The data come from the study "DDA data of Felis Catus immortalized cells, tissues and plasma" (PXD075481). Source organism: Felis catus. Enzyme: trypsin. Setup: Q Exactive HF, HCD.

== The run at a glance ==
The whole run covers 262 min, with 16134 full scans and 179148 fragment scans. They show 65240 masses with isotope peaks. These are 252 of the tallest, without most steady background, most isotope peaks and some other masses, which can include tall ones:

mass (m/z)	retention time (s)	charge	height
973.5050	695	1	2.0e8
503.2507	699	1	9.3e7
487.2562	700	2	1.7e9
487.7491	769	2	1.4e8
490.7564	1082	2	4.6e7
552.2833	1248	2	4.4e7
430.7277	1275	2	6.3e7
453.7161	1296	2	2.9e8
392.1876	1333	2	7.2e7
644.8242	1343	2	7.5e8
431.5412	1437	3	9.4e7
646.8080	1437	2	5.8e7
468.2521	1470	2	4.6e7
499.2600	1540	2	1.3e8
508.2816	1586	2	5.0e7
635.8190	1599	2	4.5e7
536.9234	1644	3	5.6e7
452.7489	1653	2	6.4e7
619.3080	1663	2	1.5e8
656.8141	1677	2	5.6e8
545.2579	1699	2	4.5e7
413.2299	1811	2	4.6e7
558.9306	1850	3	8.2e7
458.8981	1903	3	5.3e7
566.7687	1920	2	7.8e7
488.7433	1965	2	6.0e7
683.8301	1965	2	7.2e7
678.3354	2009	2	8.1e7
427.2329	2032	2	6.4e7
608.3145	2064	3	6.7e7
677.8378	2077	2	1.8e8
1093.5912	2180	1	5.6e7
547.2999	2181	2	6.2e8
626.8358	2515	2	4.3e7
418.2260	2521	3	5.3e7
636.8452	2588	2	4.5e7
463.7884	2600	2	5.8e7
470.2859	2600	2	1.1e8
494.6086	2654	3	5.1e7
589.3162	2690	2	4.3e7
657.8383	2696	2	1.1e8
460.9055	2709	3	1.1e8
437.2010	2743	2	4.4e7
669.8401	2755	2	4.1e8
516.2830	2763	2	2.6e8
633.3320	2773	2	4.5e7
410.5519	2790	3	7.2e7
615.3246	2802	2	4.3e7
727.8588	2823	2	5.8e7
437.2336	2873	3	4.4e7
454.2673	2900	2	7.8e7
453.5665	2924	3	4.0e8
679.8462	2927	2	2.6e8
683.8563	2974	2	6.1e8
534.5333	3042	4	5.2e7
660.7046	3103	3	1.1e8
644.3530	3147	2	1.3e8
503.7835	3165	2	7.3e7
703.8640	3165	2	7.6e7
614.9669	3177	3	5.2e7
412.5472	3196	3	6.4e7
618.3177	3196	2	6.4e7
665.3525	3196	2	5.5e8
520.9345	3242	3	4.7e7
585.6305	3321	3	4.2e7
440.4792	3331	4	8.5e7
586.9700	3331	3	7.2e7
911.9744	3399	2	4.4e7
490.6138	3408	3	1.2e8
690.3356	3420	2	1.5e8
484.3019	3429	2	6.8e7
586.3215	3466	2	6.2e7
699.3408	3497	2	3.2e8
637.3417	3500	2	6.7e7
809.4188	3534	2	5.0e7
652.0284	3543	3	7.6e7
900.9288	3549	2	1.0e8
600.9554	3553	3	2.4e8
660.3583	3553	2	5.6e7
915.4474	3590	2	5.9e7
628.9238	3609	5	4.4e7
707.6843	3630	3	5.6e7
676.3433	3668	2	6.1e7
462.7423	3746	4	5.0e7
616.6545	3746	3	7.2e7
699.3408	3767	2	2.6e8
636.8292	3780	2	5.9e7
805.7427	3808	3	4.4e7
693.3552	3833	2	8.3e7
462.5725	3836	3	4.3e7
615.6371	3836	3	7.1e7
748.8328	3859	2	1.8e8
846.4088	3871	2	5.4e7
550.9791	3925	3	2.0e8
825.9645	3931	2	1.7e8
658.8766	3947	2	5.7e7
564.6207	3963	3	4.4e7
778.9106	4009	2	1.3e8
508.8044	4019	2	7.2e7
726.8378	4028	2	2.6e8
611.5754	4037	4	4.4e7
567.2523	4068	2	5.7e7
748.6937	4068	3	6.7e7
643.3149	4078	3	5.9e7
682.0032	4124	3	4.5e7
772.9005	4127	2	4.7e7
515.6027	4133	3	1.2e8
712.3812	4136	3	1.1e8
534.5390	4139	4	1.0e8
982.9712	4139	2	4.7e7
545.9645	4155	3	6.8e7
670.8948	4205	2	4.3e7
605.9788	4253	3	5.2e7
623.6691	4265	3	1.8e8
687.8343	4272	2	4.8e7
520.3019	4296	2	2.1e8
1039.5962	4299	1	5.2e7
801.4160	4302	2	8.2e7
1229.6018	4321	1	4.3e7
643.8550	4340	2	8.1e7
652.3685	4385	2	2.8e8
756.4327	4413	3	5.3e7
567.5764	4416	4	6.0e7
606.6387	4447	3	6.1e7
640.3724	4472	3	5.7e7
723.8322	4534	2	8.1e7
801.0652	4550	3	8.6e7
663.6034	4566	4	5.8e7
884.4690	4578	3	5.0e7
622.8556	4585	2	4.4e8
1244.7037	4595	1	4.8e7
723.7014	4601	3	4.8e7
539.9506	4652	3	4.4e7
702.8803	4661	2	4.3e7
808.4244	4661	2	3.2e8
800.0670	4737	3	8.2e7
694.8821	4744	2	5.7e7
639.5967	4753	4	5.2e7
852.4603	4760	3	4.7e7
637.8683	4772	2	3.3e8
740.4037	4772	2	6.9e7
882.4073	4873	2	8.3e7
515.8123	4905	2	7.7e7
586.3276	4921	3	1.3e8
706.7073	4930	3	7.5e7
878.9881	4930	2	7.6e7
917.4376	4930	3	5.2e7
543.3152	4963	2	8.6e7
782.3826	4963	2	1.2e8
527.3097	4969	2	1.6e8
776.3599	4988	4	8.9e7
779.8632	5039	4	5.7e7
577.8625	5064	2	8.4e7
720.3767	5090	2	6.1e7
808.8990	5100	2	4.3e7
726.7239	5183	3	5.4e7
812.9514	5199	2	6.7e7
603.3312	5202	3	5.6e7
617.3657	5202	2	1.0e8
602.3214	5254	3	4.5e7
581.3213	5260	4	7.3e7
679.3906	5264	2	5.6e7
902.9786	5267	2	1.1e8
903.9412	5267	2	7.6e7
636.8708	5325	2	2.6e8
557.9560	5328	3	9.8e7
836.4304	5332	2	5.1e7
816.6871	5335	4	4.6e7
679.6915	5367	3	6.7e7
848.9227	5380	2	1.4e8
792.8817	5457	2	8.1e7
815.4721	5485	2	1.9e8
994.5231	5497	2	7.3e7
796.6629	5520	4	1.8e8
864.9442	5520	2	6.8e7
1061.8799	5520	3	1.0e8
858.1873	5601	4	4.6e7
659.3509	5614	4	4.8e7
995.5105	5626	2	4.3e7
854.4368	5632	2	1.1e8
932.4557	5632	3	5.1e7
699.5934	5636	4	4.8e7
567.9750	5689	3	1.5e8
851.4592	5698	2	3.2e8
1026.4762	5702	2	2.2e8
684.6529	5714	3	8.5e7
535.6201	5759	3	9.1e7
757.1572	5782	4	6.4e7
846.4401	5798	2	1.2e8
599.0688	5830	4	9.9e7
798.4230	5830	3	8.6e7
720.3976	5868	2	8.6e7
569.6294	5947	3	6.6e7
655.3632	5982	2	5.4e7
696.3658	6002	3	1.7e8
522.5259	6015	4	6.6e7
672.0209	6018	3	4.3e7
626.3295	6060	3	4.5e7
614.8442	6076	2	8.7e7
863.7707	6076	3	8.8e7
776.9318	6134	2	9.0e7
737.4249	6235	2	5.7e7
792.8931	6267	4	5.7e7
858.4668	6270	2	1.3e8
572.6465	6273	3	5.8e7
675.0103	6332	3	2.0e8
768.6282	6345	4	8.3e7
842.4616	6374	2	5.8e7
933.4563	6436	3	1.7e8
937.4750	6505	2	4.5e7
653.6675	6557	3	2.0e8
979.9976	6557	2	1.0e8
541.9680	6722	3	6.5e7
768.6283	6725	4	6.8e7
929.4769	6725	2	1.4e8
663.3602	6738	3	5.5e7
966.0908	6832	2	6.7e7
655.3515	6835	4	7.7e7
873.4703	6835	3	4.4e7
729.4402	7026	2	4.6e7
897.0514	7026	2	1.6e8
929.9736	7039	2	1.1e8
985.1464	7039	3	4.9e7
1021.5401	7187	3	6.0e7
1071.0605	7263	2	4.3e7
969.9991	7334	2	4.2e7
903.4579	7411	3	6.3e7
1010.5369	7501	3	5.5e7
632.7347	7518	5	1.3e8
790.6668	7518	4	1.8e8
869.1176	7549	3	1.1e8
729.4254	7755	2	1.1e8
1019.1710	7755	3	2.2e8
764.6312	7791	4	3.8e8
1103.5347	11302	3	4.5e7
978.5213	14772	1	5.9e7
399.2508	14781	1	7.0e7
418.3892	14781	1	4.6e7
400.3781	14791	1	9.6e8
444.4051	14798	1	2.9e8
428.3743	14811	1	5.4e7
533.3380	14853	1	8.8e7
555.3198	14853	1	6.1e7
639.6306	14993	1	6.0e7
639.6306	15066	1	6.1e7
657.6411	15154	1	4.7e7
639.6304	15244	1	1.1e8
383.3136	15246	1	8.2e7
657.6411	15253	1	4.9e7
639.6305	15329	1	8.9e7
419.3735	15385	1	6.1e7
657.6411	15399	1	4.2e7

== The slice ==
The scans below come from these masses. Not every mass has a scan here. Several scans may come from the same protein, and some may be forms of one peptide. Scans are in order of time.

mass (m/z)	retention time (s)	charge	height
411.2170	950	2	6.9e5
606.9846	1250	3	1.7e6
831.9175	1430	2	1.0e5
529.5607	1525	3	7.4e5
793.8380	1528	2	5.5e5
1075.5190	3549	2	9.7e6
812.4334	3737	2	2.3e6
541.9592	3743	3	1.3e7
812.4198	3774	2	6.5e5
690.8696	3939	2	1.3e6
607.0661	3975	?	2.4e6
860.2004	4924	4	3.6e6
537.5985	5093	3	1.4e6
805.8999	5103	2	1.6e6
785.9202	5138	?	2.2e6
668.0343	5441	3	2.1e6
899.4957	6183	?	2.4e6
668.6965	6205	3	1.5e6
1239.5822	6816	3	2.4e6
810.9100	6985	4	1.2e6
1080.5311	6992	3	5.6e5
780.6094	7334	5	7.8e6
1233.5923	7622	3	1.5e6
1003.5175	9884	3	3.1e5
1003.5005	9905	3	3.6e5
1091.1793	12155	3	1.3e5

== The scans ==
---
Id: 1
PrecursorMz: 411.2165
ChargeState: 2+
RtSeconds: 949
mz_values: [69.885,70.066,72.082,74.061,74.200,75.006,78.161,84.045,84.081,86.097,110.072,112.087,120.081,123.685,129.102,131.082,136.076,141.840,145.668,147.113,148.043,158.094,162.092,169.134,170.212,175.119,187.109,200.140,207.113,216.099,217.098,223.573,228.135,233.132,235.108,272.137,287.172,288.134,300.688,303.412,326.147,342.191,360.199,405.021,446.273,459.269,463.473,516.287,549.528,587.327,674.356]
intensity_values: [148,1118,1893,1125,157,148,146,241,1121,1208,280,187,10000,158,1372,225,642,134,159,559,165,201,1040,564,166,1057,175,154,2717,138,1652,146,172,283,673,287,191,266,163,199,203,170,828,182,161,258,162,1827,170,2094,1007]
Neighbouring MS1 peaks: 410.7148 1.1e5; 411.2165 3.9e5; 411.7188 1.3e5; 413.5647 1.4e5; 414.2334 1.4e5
First choice: FSAGVANR, confident
Fragment matches: 175.119 y1, 360.199 y3, 459.269 y4, 516.287 y5, 587.327 y6, 674.356 y7, 235.108 b2, 158.094 y1-17, 272.137 y2-17, 342.191 y3-18, 217.098 b2-18, 288.134 b3-18, 207.113 a2, 216.099 SAG internal, 228.135 AGV internal, 72.082 V immonium, 112.087 R-17 immonium, 120.081 F immonium

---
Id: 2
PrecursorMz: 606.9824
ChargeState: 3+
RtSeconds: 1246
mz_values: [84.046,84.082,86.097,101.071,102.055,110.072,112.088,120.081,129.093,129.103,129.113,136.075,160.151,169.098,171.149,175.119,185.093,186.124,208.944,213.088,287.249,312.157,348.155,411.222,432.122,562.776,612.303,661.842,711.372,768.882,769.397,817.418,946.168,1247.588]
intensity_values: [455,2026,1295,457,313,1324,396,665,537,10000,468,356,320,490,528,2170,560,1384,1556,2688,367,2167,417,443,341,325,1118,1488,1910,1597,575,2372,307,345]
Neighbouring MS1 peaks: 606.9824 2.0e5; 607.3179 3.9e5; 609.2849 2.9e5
First choice: GKPDVVVKEDEEYRR, confident
Fragment matches: 175.119 y1, 562.776 y8^2+, 612.303 y9^2+, 661.842 y10^2+, 711.372 y11^2+, 768.882 y12^2+, 817.418 y13^2+, 186.124 b2, 169.098 b2-17, 312.157 PDV internal, 411.222 PDVV internal, 84.046 E-18 immonium, 84.082 K-17 immonium, 102.055 E immonium, 112.088 R-17 immonium, 129.113 R immonium, 136.075 Y immonium

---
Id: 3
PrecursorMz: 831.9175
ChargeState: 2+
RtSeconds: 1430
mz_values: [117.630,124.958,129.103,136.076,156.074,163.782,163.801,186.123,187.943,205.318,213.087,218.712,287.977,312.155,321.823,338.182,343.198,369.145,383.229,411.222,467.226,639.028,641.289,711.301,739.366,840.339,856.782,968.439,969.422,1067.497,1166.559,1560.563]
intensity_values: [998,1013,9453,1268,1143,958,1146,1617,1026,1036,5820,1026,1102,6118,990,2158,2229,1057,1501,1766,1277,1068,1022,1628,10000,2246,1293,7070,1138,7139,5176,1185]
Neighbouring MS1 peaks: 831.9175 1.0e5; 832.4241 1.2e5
First choice: GKPDVVVKEDEEYR, confident
Fragment matches: 338.182 y2, 467.226 y3, 711.301 y5, 840.339 y6, 968.439 y7, 1067.497 y8, 1166.559 y9, 739.366 y12^2+, 186.123 b2, 213.087 PD internal, 312.155 PDV internal, 411.222 PDVV internal, 136.076 Y immonium

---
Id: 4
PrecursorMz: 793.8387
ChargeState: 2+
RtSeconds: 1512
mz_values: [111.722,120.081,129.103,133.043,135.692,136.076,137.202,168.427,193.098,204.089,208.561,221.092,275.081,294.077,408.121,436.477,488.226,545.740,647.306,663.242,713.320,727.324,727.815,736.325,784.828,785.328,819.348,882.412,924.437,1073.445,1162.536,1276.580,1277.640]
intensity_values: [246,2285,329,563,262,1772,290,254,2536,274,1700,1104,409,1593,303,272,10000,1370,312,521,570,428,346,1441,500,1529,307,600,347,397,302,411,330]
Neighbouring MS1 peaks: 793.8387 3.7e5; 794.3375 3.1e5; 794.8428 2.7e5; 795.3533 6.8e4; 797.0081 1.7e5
First choice: GYFEDRRPSANC(+57.02)D, confident
Fragment matches: 294.077 y2, 408.121 y3, 663.242 y6, 819.348 y7, 488.226 y8^2+, 545.740 y9^2+, 221.092 b2, 924.437 b7, 647.306 b11^2+, 727.324 b12^2+, 1073.445 y9-17, 1162.536 b10-17, 1276.580 b11-17, 193.098 a2, 784.828 parent-18^2+, 785.328 parent-17^2+, 275.081 NC(+57.02) internal, 120.081 F immonium, 133.043 C(cam) immonium, 136.076 Y immonium

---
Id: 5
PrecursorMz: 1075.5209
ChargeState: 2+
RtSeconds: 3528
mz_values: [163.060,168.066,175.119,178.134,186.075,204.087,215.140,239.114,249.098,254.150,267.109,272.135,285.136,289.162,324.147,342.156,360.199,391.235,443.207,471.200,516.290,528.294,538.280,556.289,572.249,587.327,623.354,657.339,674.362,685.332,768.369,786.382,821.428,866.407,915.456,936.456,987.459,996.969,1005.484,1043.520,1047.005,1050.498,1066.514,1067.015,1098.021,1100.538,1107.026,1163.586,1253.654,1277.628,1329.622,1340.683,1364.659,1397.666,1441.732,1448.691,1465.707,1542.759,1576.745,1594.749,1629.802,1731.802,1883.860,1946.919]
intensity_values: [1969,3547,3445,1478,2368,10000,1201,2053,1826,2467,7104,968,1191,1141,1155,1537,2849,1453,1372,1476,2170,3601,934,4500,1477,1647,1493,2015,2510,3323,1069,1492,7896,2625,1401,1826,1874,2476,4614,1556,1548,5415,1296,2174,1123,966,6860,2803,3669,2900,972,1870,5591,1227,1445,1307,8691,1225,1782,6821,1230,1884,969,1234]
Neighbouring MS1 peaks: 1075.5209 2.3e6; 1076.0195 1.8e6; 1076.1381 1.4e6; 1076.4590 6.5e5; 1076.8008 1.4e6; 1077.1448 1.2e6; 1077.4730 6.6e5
Compared with scan 1, this peptide measures about 1328.61 Da heavier. Recurring here: that scan's y1, y3, y5, y6 and y7.
First choice: LTGFHETSNINDFSAGVANR, confident
Fragment matches: 175.119 y1, 289.162 y2, 360.199 y3, 516.290 y5, 587.327 y6, 674.362 y7, 821.428 y8, 936.456 y9, 1050.498 y10, 1163.586 y11, 1277.628 y12, 1364.659 y13, 1465.707 y14, 1594.749 y15, 1731.802 y16, 866.407 y16^2+, 215.140 b2, 556.289 b5, 685.332 b6, 786.382 b7, 987.459 b9, 1100.538 b10, 1329.622 b12, 272.135 y2-17, 657.339 y7-17, 1448.691 y14-17, 1576.745 y15-18, 254.150 b3-18, 538.280 b5-18, 768.369 b7-18, 528.294 a5, 1066.514 parent-18^2+, 1067.015 parent-17^2+, 239.114 HE-28 internal, 249.098 HE-18 internal, 267.109 HE internal, 285.136 FH internal, 342.156 GFH internal, 443.207 TGFH internal, 471.200 GFHE internal

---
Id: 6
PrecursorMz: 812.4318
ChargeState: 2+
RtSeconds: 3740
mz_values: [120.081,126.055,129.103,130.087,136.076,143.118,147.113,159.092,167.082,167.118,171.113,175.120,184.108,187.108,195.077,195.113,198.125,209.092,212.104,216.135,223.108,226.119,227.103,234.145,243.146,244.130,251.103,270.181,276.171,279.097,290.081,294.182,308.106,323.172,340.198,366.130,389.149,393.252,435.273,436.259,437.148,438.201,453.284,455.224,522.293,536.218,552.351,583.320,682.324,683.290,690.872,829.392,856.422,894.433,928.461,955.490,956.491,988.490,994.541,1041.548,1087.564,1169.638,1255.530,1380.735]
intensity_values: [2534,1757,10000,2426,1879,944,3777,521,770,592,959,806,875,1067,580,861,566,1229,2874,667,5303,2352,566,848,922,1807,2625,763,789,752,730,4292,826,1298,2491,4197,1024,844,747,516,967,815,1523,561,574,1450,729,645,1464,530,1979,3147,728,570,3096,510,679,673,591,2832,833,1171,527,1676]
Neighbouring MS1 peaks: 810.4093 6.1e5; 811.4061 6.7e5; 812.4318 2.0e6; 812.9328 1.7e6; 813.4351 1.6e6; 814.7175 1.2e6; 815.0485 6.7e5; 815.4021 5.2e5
First choice: KDPNKLVFC(+57.02)EVFK, confident
Fragment matches: 147.113 y1, 294.182 y2, 393.252 y3, 522.293 y4, 682.324 y5, 829.392 y6, 928.461 y7, 1041.548 y8, 1169.638 y9, 1380.735 y11, 690.872 y11^2+, 244.130 b2, 455.224 b4, 583.320 b5, 129.103 y1-18, 130.087 y1-17, 276.171 y2-18, 226.119 b2-18, 227.103 b2-17, 323.172 b3-18, 438.201 b4-17, 216.135 a2, 184.108 PN-28 internal, 212.104 PN internal, 243.146 NK internal, 290.081 C(+57.02)E internal, 308.106 FC(+57.02) internal, 340.198 PNK internal, 389.149 C(+57.02)EV internal, 437.148 FC(+57.02)E internal, 453.284 PNKL internal, 536.218 VFC(+57.02)E internal, 552.351 PNKLV internal, 120.081 F immonium

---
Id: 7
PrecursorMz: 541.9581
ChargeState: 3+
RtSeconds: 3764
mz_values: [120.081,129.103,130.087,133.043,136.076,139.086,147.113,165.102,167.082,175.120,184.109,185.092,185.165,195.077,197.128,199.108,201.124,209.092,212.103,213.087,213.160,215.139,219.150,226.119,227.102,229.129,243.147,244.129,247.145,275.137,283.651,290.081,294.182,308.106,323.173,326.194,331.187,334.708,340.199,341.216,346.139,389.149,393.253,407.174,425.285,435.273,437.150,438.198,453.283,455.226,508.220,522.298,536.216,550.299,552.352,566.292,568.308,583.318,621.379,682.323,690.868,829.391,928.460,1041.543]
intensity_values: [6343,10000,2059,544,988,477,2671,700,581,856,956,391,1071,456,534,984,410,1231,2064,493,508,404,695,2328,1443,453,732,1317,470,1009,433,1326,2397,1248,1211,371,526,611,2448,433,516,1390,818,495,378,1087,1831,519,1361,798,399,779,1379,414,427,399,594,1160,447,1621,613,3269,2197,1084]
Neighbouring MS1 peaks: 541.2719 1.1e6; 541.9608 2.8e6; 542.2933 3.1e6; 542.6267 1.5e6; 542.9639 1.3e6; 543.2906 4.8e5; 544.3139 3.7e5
Same neutral mass as scan 6, in a different charge state and at about the same time. The peaks in common include that scan's y2, y3, y4, y5, y6, y7, y8 and y11^2+.
First choice: KDPNKLVFC(+57.02)EVFK, confident
Fragment matches: 147.113 y1, 294.182 y2, 393.253 y3, 197.128 y3^2+, 522.298 y4, 682.323 y5, 829.391 y6, 928.460 y7, 1041.543 y8, 690.868 y11^2+, 244.129 b2, 455.226 b4, 583.318 b5, 129.103 y1-18, 130.087 y1-17, 226.119 b2-18, 227.102 b2-17, 323.173 b3-18, 438.198 b4-17, 566.292 b5-17, 283.651 b5-17^2+, 184.109 PN-28 internal, 185.092 DP-28 internal, 185.165 LV-28 internal, 212.103 PN internal, 213.087 DP internal, 213.160 LV internal, 219.150 VF-28 internal, 243.147 NK internal, 247.145 VF internal, 290.081 C(+57.02)E internal, 308.106 FC(+57.02) internal, 340.199 PNK internal, 389.149 C(+57.02)EV internal, 407.174 VFC(+57.02) internal, 437.150 FC(+57.02)E internal, 453.283 PNKL internal, 536.216 VFC(+57.02)E internal, 552.352 PNKLV internal, 120.081 F immonium, 133.043 C(cam) immonium

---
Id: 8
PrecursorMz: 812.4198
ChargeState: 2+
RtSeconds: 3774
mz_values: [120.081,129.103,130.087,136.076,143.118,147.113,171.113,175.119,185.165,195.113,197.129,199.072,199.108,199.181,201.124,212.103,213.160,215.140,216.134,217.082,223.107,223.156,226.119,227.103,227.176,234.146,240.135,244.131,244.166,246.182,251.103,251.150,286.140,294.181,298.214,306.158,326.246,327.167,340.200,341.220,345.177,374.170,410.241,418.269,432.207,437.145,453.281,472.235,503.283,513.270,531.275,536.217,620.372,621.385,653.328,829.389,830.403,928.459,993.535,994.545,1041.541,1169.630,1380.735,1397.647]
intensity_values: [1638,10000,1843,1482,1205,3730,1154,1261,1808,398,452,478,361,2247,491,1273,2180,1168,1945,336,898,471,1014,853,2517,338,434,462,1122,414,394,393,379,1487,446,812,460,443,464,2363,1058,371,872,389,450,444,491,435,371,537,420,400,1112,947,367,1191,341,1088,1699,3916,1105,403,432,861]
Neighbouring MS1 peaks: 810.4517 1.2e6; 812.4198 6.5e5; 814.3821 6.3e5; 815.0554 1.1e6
Same precursor as scan 6. Recurring here: that scan's b2, y1, y2, y6, y7, y8, y9 and y11.
First choice: KDPNKLVFC(+57.02)EVFK, confident
Fragment matches: 147.113 y1, 294.181 y2, 829.389 y6, 928.459 y7, 1041.541 y8, 1169.630 y9, 1380.735 y11, 244.131 b2, 129.103 y1-18, 130.087 y1-17, 226.119 b2-18, 227.103 b2-17, 216.134 a2, 340.200 PNK internal, 437.145 FC(+57.02)E internal, 453.281 PNKL internal, 536.217 VFC(+57.02)E internal, 120.081 F immonium

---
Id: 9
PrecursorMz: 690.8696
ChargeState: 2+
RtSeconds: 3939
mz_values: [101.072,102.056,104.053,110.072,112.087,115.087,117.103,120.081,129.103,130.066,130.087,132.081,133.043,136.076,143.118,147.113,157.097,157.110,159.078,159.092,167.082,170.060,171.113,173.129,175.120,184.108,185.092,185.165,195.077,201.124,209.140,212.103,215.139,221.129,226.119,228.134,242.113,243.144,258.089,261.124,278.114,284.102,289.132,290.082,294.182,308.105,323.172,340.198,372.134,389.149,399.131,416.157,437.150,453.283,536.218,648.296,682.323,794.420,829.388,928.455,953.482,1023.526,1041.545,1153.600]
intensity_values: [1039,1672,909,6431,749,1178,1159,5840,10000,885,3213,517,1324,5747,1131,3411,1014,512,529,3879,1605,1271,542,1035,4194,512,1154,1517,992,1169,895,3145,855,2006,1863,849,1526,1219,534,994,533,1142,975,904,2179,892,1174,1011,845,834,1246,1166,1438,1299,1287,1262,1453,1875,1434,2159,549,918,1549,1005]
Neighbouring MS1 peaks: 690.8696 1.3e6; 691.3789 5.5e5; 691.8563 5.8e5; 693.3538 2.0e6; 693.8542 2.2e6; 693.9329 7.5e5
Relative to scan 8, this peptide measures about 243.10 Da lighter. The peaks in common include that scan's y1, y2, y6, y7 and y8.
First choice: PNKLVFC(+57.02)EVFK, confident
Fragment matches: 147.113 y1, 294.182 y2, 682.323 y5, 829.388 y6, 928.455 y7, 1041.545 y8, 212.103 b2, 340.198 b3, 453.283 b4, 129.103 y1-18, 130.087 y1-17, 1023.526 y8-18, 195.077 b2-17, 323.172 b3-17, 184.108 a2, 389.149 C(+57.02)EV internal, 437.150 FC(+57.02)E internal, 536.218 VFC(+57.02)E internal, 102.056 E immonium, 120.081 F immonium, 133.043 C(cam) immonium

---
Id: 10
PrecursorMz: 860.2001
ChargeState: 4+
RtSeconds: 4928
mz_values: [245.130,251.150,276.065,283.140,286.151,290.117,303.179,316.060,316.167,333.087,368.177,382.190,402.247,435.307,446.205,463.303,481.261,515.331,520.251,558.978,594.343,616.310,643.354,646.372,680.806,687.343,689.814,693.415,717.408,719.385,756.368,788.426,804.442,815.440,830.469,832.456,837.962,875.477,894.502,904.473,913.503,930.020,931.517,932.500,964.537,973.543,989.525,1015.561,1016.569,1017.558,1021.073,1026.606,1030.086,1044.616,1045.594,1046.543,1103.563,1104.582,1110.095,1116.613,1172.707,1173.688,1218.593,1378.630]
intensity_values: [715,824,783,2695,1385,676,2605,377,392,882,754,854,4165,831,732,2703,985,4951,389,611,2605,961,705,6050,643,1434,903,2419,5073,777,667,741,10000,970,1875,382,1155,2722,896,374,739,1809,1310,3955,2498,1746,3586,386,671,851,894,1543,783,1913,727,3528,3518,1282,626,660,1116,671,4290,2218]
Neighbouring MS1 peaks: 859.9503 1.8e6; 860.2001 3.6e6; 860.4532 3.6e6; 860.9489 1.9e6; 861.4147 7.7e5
First choice: IVIHMVHTLKPGQYGLASIC(+57.02)N(+0.98)GGGGASAMLVQR with an M+1 precursor, fairly confident
Fragment matches: 303.179 y2, 402.247 y3, 515.331 y4, 646.372 y5, 717.408 y6, 804.442 y7, 875.477 y8, 932.500 y9, 989.525 y10, 1046.543 y11, 1103.563 y12, 1218.593 y13, 1378.630 y14, 689.814 y14^2+, 463.303 b4, 594.343 b5, 693.415 b6, 830.469 b7, 931.517 b8, 1044.616 b9, 1172.707 b10, 837.962 b15^2+, 558.978 b15^3+, 894.502 b16^2+, 930.020 b17^2+, 973.543 b18^2+, 1030.086 b19^2+, 1110.095 b20^2+, 286.151 y2-17, 680.806 y14-18^2+, 913.503 b8-18, 1026.606 b9-18, 964.537 b18-18^2+, 1021.073 b19-18^2+, 435.307 a4, 245.130 ML internal, 251.150 IH internal, 276.065 C(+57.02)N(+0.98) internal, 283.140 PGQ internal, 290.117 SAM internal, 316.167 AML internal, 333.087 C(+57.02)N(+0.98)G internal, 368.177 HMV internal, 382.190 IHM internal, 446.205 PGQY internal, 481.261 VIHM internal, 616.310 PGQYGL internal

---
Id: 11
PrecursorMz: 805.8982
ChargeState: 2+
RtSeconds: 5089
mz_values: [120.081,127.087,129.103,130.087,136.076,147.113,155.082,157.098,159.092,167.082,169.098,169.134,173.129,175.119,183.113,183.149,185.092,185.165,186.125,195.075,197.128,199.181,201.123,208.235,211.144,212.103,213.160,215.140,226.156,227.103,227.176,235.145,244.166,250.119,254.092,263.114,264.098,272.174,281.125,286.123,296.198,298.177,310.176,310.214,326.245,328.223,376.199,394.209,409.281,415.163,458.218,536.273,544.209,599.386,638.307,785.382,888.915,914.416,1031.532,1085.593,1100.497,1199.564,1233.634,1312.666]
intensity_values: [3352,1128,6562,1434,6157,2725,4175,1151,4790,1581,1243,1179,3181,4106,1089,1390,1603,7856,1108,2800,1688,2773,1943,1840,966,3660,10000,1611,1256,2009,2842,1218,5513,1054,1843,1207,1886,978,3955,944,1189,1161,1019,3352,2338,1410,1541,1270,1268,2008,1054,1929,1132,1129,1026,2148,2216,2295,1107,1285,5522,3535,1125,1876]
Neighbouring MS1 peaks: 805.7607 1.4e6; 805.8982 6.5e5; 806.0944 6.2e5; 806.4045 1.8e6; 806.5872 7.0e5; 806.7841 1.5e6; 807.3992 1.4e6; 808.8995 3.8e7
First choice: NPSLVWEFYHYR, confident
Fragment matches: 175.119 y1, 638.307 y4, 785.382 y5, 914.416 y6, 1100.497 y7, 1199.564 y8, 212.103 b2, 458.218 y3-17, 195.075 b2-17, 281.125 b3-18, 394.209 b4-18, 298.177 PSL internal, 120.081 F immonium, 136.076 Y immonium, 159.092 W immonium

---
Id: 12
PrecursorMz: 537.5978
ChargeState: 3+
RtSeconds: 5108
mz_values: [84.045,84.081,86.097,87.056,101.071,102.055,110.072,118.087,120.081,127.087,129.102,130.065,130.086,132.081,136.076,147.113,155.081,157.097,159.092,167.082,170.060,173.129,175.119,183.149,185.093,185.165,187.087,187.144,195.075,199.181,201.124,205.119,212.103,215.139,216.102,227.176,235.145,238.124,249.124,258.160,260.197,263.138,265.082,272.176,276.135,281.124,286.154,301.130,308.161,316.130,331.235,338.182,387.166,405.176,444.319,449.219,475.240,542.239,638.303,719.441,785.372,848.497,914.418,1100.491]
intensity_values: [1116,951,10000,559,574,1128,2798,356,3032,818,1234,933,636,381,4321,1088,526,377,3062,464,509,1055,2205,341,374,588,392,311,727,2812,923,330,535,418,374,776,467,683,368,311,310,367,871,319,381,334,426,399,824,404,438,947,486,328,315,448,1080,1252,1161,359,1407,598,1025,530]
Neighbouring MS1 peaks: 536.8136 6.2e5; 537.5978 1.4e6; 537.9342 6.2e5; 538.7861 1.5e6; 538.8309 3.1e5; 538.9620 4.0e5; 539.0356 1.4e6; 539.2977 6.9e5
Same neutral mass as scan 11, in a different charge state and at about the same time. The peaks in common include scan 11's b2, y1, y4, y5, y6 and y7.
First choice: NPSLVWEFYHYR, confident
Fragment matches: 175.119 y1, 338.182 y2, 475.240 y3, 238.124 y3^2+, 638.303 y4, 785.372 y5, 914.418 y6, 1100.491 y7, 212.103 b2, 542.239 y7-17^2+, 195.075 b2-17, 281.124 b3-18, 87.056 a1, 157.097 PS-28 internal, 167.082 PS-18 internal, 173.129 SL-28 internal, 185.093 PS internal, 201.124 SL internal, 258.160 VW-28 internal, 286.154 VW internal, 301.130 YH internal, 316.130 WE internal, 84.045 E-18 immonium, 86.097 L/I immonium, 102.055 E immonium, 110.072 H immonium, 120.081 F immonium, 136.076 Y immonium, 159.092 W immonium

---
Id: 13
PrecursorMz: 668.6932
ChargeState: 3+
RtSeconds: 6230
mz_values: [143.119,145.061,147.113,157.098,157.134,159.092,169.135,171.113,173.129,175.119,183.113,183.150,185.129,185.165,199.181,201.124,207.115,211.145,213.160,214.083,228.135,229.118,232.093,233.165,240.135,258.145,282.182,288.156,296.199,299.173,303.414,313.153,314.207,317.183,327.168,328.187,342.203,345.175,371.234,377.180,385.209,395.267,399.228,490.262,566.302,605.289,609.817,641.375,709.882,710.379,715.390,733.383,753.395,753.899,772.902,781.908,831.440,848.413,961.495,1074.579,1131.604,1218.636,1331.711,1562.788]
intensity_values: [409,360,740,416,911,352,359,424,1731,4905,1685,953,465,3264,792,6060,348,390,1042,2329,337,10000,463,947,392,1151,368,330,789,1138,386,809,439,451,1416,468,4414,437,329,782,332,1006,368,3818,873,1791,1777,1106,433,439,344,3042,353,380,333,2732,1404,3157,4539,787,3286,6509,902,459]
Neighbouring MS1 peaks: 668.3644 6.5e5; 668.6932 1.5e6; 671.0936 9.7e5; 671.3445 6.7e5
First choice: IDLVGSSISGILDKDLSDR with an M+1 precursor, fairly confident
Fragment matches: 175.119 y1, 377.180 y3, 490.262 y4, 605.289 y5, 733.383 y6, 848.413 y7, 961.495 y8, 1074.579 y9, 1131.604 y10, 566.302 y10^2+, 1218.636 y11, 609.817 y11^2+, 1331.711 y12, 709.882 y13^2+, 753.395 y14^2+, 781.908 y15^2+, 831.440 y16^2+, 229.118 b2, 342.203 b3, 772.902 y15-18^2+, 201.124 a2, 314.207 a3, 143.119 GI-28 internal, 145.061 GS internal, 157.098 VG internal, 171.113 GI internal, 185.165 LV-28 internal, 213.160 LV internal, 214.083 GSS-18 internal, 232.093 GSS internal, 240.135 ISG-18 internal, 258.145 ISG internal, 288.156 SSI internal, 328.187 DLV internal, 345.175 GSSI internal, 385.209 DLVG internal, 399.228 GILD internal, 710.379 y13^2+ M+1, 753.899 y14^2+ M+1

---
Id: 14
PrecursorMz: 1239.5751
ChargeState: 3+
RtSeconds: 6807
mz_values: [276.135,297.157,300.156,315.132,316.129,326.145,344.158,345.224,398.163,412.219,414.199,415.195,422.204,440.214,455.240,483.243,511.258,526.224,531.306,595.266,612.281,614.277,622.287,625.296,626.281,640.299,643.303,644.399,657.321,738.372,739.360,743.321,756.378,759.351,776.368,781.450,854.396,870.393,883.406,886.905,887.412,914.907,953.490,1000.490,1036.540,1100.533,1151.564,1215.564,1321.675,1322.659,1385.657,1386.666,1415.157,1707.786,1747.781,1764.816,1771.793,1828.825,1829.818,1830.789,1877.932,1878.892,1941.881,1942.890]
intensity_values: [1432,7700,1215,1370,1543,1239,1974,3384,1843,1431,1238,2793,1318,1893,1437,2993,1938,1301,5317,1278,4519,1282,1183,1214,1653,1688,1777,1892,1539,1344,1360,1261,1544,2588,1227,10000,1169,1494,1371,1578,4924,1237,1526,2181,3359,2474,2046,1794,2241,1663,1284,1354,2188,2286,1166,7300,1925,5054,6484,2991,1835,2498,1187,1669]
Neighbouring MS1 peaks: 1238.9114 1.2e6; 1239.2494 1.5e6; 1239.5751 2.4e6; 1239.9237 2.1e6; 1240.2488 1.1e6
First choice: IAGTNAEVMPAQWEFQIGPC(+57.02)EGIDM(+15.99)GDHLWVAR with an M+2 precursor, doubtful; or IAGTNAEVMPAQ(+0.98)WEFQIGPC(+57.02)EGIDM(+15.99)GDHLWVAR with an M+1 precursor, doubtful; or IAGTNAEVMPAQWEFQ(+0.98)IGPC(+57.02)EGIDM(+15.99)GDHLWVAR with an M+1 precursor, doubtful
Fragment matches (top candidate): 345.224 y3, 531.306 y4, 644.399 y5, 781.450 y6, 953.490 y8, 1100.533 y9, 1215.564 y10, 1385.657 y12, 1771.793 y15, 1828.825 y16, 914.907 y16^2+, 1941.881 y17, 657.321 b7, 756.378 b8, 887.412 b9, 1036.540 y9-64, 1151.564 y10-64, 1321.675 y12-64, 1707.786 y15-64, 1764.816 y16-64, 440.214 b5-17, 511.258 b6-17, 640.299 b7-17, 738.372 b8-18, 739.360 b8-17, 870.393 b9-17, 297.157 PAQ internal, 300.156 AEV internal, 315.132 NAE internal, 344.158 AGTN internal, 414.199 NAEV internal, 612.281 PAQWE internal, 759.351 PAQWEF internal, 1386.666 y12 M+1, 1829.818 y16 M+1, 1942.890 y17 M+1

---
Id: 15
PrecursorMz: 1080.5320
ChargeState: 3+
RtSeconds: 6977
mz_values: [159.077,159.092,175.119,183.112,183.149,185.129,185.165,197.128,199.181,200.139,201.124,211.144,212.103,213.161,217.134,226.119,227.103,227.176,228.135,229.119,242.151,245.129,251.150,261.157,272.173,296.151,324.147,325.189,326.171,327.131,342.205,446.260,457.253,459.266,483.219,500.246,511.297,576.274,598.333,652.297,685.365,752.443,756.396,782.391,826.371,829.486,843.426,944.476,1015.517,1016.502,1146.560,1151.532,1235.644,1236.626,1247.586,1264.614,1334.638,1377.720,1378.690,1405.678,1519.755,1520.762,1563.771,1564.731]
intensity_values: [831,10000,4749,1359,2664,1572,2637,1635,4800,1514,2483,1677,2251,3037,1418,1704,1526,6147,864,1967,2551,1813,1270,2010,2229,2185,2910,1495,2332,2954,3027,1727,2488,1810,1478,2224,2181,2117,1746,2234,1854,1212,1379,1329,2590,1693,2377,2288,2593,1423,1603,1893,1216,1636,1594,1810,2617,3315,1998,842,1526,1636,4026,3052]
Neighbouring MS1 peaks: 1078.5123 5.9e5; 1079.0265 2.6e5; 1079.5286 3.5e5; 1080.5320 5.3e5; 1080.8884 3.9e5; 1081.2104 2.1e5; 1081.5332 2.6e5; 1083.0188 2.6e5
First choice: AKEGNPNDPIDLLWLGTASTMATSASSHLNK, confident
Fragment matches: 261.157 y2, 511.297 y4, 598.333 y5, 685.365 y6, 756.396 y7, 843.426 y8, 944.476 y9, 1015.517 y10, 1146.560 y11, 1247.586 y12, 1334.638 y13, 1405.678 y14, 1520.762 y29^2+, 200.139 b2, 500.246 b5, 826.371 b8, 1151.532 b11, 576.274 b11^2+, 1264.614 b12, 1377.720 b13, 1563.771 b14, 782.391 b14^2+, 183.112 b2-17, 483.219 b5-17, 1236.626 a12, 159.077 GT internal, 183.149 PI-28 internal, 199.181 LL-28 internal, 201.124 ID-28 internal, 211.144 PI internal, 212.103 NP internal, 227.176 LL internal, 228.135 LN internal, 229.119 ID internal, 251.150 HL internal, 326.171 DPI internal, 327.131 PND internal, 342.205 IDL internal, 652.297 PNDPID internal, 159.092 W immonium

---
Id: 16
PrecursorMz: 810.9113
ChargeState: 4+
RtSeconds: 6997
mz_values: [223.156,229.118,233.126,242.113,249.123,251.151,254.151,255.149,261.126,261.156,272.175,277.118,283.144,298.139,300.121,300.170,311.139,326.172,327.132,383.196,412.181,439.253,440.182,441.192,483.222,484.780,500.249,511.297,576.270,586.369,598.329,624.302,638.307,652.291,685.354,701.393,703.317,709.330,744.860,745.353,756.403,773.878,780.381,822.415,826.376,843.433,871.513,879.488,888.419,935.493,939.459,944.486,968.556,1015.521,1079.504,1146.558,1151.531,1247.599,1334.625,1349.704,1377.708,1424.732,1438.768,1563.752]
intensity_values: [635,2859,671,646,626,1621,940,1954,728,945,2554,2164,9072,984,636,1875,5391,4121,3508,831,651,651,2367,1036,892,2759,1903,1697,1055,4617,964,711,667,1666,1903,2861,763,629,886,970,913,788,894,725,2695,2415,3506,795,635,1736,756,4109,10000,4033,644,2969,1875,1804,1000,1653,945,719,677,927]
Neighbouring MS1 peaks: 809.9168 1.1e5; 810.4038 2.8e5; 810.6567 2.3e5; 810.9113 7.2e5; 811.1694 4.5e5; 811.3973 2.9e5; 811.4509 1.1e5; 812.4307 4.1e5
First choice: AKEGNPNDPIDLLWLGTASTMATSASSHLNK with an M+1 precursor, confident
Fragment matches: 261.156 y2, 511.297 y4, 598.329 y5, 685.354 y6, 756.403 y7, 843.433 y8, 944.486 y9, 1015.521 y10, 1146.558 y11, 1247.599 y12, 624.302 y12^2+, 1334.625 y13, 500.249 b5, 826.376 b8, 1151.531 b11, 576.270 b11^2+, 1377.708 b13, 1563.752 b14, 744.860 y15-18^2+, 745.353 y15-17^2+, 483.222 b5-17, 242.113 b5-17^2+, 773.878 b14-17^2+, 1349.704 a13, 326.172 DPI internal, 327.132 PND internal, 439.253 PIDL internal, 652.291 PNDPID internal

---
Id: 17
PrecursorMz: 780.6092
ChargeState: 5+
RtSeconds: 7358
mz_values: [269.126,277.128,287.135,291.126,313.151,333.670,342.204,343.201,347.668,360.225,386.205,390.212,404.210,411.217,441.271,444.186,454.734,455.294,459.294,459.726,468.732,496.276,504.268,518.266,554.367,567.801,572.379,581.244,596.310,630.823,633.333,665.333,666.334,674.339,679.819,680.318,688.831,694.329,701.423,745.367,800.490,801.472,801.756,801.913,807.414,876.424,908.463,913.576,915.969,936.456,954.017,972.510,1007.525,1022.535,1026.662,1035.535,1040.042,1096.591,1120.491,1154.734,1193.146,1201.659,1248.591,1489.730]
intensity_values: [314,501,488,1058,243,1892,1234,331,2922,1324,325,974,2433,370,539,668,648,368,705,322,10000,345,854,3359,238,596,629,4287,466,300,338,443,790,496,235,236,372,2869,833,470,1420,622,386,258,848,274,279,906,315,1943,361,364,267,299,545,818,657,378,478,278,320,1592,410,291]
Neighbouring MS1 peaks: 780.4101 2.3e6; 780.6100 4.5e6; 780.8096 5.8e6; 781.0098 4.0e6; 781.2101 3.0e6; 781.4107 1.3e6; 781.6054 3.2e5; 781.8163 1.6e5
First choice: not identified

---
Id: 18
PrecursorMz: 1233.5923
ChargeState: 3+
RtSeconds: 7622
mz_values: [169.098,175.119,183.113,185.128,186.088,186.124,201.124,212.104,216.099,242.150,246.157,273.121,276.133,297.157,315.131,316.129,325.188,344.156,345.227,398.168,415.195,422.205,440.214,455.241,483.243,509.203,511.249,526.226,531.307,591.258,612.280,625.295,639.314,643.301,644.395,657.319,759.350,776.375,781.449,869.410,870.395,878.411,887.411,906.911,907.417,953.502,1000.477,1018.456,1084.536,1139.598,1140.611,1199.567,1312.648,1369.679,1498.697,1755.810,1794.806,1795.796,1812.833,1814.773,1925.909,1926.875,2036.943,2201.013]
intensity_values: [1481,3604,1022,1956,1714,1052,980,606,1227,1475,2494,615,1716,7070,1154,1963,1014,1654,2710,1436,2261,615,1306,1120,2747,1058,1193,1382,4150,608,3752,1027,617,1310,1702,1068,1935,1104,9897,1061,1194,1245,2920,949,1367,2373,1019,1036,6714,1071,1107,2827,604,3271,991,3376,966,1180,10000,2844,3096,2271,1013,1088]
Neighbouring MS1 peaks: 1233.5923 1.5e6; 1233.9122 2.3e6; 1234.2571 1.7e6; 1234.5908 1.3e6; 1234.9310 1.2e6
First choice: IAGTNAEVMPAQWEFQIGPC(+57.02)EGIDMGDHLWVAR, confident
Fragment matches: 175.119 y1, 246.157 y2, 345.227 y3, 531.307 y4, 644.395 y5, 781.449 y6, 953.502 y8, 1084.536 y9, 1199.567 y10, 1312.648 y11, 1755.810 y15, 878.411 y15^2+, 1812.833 y16, 906.911 y16^2+, 1925.909 y17, 185.128 b2, 242.150 b3, 657.319 b7, 1369.679 b13, 1498.697 b14, 2201.013 b20, 1794.806 y16-18, 1795.796 y16-17, 2036.943 y18-17, 325.188 b4-18, 440.214 b5-17, 511.249 b6-17, 639.314 b7-18, 869.410 b9-18, 870.395 b9-17, 1926.875 b18-17, 169.098 PA internal, 186.088 NA internal, 216.099 TN internal, 273.121 GTN internal, 276.133 FQ internal, 297.157 PAQ internal, 315.131 NAE internal, 316.129 WE internal, 344.156 AGTN internal, 591.258 QWEF internal, 612.280 PAQWE internal, 759.350 PAQWEF internal, 907.417 y16^2+ M+1

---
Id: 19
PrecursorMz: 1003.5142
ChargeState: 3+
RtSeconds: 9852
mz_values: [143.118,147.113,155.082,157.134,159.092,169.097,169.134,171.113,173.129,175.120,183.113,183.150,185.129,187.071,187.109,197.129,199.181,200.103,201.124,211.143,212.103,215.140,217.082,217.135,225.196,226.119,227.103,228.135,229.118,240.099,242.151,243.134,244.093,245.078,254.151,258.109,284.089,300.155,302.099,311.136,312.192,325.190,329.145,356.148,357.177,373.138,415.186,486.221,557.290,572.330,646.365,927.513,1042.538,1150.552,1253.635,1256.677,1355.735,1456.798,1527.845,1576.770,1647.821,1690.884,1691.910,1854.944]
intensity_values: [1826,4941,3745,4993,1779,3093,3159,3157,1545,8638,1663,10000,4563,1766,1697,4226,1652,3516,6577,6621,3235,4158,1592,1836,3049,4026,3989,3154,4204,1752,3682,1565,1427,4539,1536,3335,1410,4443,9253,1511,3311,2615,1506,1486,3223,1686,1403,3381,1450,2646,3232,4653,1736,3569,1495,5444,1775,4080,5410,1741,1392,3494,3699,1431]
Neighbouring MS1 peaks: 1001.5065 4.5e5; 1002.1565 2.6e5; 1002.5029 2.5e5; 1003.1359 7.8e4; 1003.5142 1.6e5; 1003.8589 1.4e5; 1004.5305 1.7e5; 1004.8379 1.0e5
First choice: ALDEGIPITSASYYATVTLDQVQHIFR, fairly confident
Fragment matches: 175.120 y1, 572.330 y4, 927.513 y7, 1042.538 y8, 1256.677 y10, 1355.735 y11, 1456.798 y12, 1527.845 y13, 1690.884 y14, 185.129 b2, 300.155 b3, 486.221 b5, 1253.635 y22-17^2+, 157.134 a2, 284.089 DEG-18 internal, 302.099 DEG internal, 312.192 PIT internal, 357.177 LDQ internal, 557.290 PITSAS internal

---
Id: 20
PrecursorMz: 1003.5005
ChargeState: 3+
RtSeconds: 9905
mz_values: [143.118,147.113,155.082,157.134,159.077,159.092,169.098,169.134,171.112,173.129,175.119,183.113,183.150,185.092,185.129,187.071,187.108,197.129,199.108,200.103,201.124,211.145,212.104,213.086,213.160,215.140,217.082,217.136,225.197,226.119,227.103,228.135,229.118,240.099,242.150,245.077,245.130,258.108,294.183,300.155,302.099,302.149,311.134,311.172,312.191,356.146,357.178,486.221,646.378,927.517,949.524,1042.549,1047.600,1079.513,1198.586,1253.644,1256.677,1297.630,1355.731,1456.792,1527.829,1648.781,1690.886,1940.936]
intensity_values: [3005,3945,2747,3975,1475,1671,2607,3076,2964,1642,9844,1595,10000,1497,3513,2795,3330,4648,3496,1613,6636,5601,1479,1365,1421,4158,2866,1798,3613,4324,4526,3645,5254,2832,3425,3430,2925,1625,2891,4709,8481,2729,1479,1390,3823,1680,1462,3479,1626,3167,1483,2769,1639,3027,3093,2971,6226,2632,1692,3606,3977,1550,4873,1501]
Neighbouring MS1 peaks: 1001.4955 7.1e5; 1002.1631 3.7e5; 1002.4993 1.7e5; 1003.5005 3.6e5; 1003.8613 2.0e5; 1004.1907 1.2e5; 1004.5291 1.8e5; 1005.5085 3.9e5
Same precursor as scan 19. The peaks in common include that scan's b5, y1, y7, y8, y10, y12, y13 and y14.
First choice: ALDEGIPITSASYYATVTLDQVQHIFR, fairly confident
Fragment matches: 175.119 y1, 927.517 y7, 1042.549 y8, 1256.677 y10, 1456.792 y12, 1527.829 y13, 1690.886 y14, 185.129 b2, 300.155 b3, 486.221 b5, 1253.644 y22-17^2+, 157.134 a2, 294.183 PIT-18 internal, 302.099 DEG internal, 312.191 PIT internal, 357.178 LDQ internal

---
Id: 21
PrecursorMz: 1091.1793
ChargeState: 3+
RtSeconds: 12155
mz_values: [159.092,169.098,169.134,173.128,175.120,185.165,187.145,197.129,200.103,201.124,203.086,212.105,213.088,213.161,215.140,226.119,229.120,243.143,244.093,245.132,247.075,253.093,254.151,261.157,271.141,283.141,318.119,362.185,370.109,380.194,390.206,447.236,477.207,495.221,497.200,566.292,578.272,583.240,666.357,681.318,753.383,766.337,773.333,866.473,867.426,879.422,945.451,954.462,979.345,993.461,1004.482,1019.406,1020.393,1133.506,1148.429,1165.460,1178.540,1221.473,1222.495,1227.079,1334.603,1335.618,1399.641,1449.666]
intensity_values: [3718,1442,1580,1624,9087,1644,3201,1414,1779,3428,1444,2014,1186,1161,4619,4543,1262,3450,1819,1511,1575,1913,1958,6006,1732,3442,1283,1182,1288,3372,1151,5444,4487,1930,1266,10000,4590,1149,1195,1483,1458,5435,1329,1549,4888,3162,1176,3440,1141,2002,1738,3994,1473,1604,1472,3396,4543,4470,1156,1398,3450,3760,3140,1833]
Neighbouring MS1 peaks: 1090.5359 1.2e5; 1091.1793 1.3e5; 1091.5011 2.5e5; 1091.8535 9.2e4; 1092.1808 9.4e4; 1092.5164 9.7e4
First choice: GGGVNEYDNMGAMAVTLAQTLGQNLGMMWNK, fairly confident
Fragment matches: 261.157 y2, 447.236 y3, 578.272 y4, 766.337 y6, 879.422 y7, 993.461 y8, 1178.540 y10, 271.141 b4, 1165.460 b12, 243.143 y2-18, 497.200 b6-17, 1148.429 b12-17, 159.092 W immonium

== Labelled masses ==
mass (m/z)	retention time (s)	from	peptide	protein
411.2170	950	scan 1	FSAGVANR	GLUL
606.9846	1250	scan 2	GKPDVVVKEDEEYRR	ACAT1
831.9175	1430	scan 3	GKPDVVVKEDEEYR	ACAT1
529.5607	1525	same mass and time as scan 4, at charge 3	GYFEDRRPSANC(+57.02)D	GLUL
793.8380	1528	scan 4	GYFEDRRPSANC(+57.02)D	GLUL
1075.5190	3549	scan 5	LTGFHETSNINDFSAGVANR	GLUL
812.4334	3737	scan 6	KDPNKLVFC(+57.02)EVFK	GLUL
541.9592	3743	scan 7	KDPNKLVFC(+57.02)EVFK	GLUL
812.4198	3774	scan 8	KDPNKLVFC(+57.02)EVFK	GLUL
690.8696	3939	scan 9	PNKLVFC(+57.02)EVFK	GLUL
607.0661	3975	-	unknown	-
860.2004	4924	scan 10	IVIHMVHTLKPGQYGLASIC(+57.02)N(+0.98)GGGGASAMLVQR with an M+1 precursor	ACAT1
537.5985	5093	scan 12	NPSLVWEFYHYR	SIRT5
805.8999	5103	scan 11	NPSLVWEFYHYR	SIRT5
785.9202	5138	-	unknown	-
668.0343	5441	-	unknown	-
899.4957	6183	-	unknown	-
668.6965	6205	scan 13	IDLVGSSISGILDKDLSDR with an M+1 precursor	-
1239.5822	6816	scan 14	IAGTNAEVMPAQWEFQIGPC(+57.02)EGIDM(+15.99)GDHLWVAR with an M+2 precursor (uncertain)	GLUL
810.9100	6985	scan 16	AKEGNPNDPIDLLWLGTASTMATSASSHLNK with an M+1 precursor	GLUL
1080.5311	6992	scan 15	AKEGNPNDPIDLLWLGTASTMATSASSHLNK	GLUL
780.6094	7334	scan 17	unknown	-
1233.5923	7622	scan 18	IAGTNAEVMPAQWEFQIGPC(+57.02)EGIDMGDHLWVAR	GLUL
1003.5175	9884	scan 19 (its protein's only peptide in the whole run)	ALDEGIPITSASYYATVTLDQVQHIFR	C9orf64 (rests on one peptide)
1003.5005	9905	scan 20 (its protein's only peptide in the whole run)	ALDEGIPITSASYYATVTLDQVQHIFR	C9orf64 (rests on one peptide)
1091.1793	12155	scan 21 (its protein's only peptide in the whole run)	GGGVNEYDNMGAMAVTLAQTLGQNLGMMWNK	ADAM11 (rests on one peptide)

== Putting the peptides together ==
- Scans 1, 4, 5, 6, 7, 8, 9, 14, 15, 16 and 18: 7 peptides of Glutamine synthetase (GLUL, A0ABI7WDJ3). These scans cover residues 114-144, 224-236, 323-355, 433-452 and 468-480 of its 506 residues.
- Scans 2, 3 and 10: 3 peptides of Acetyl-CoA acetyltransferase, mitochondrial (ACAT1, A0ABI7XE45). These scans cover residues 244-258 and 394-426 of its 427 residues.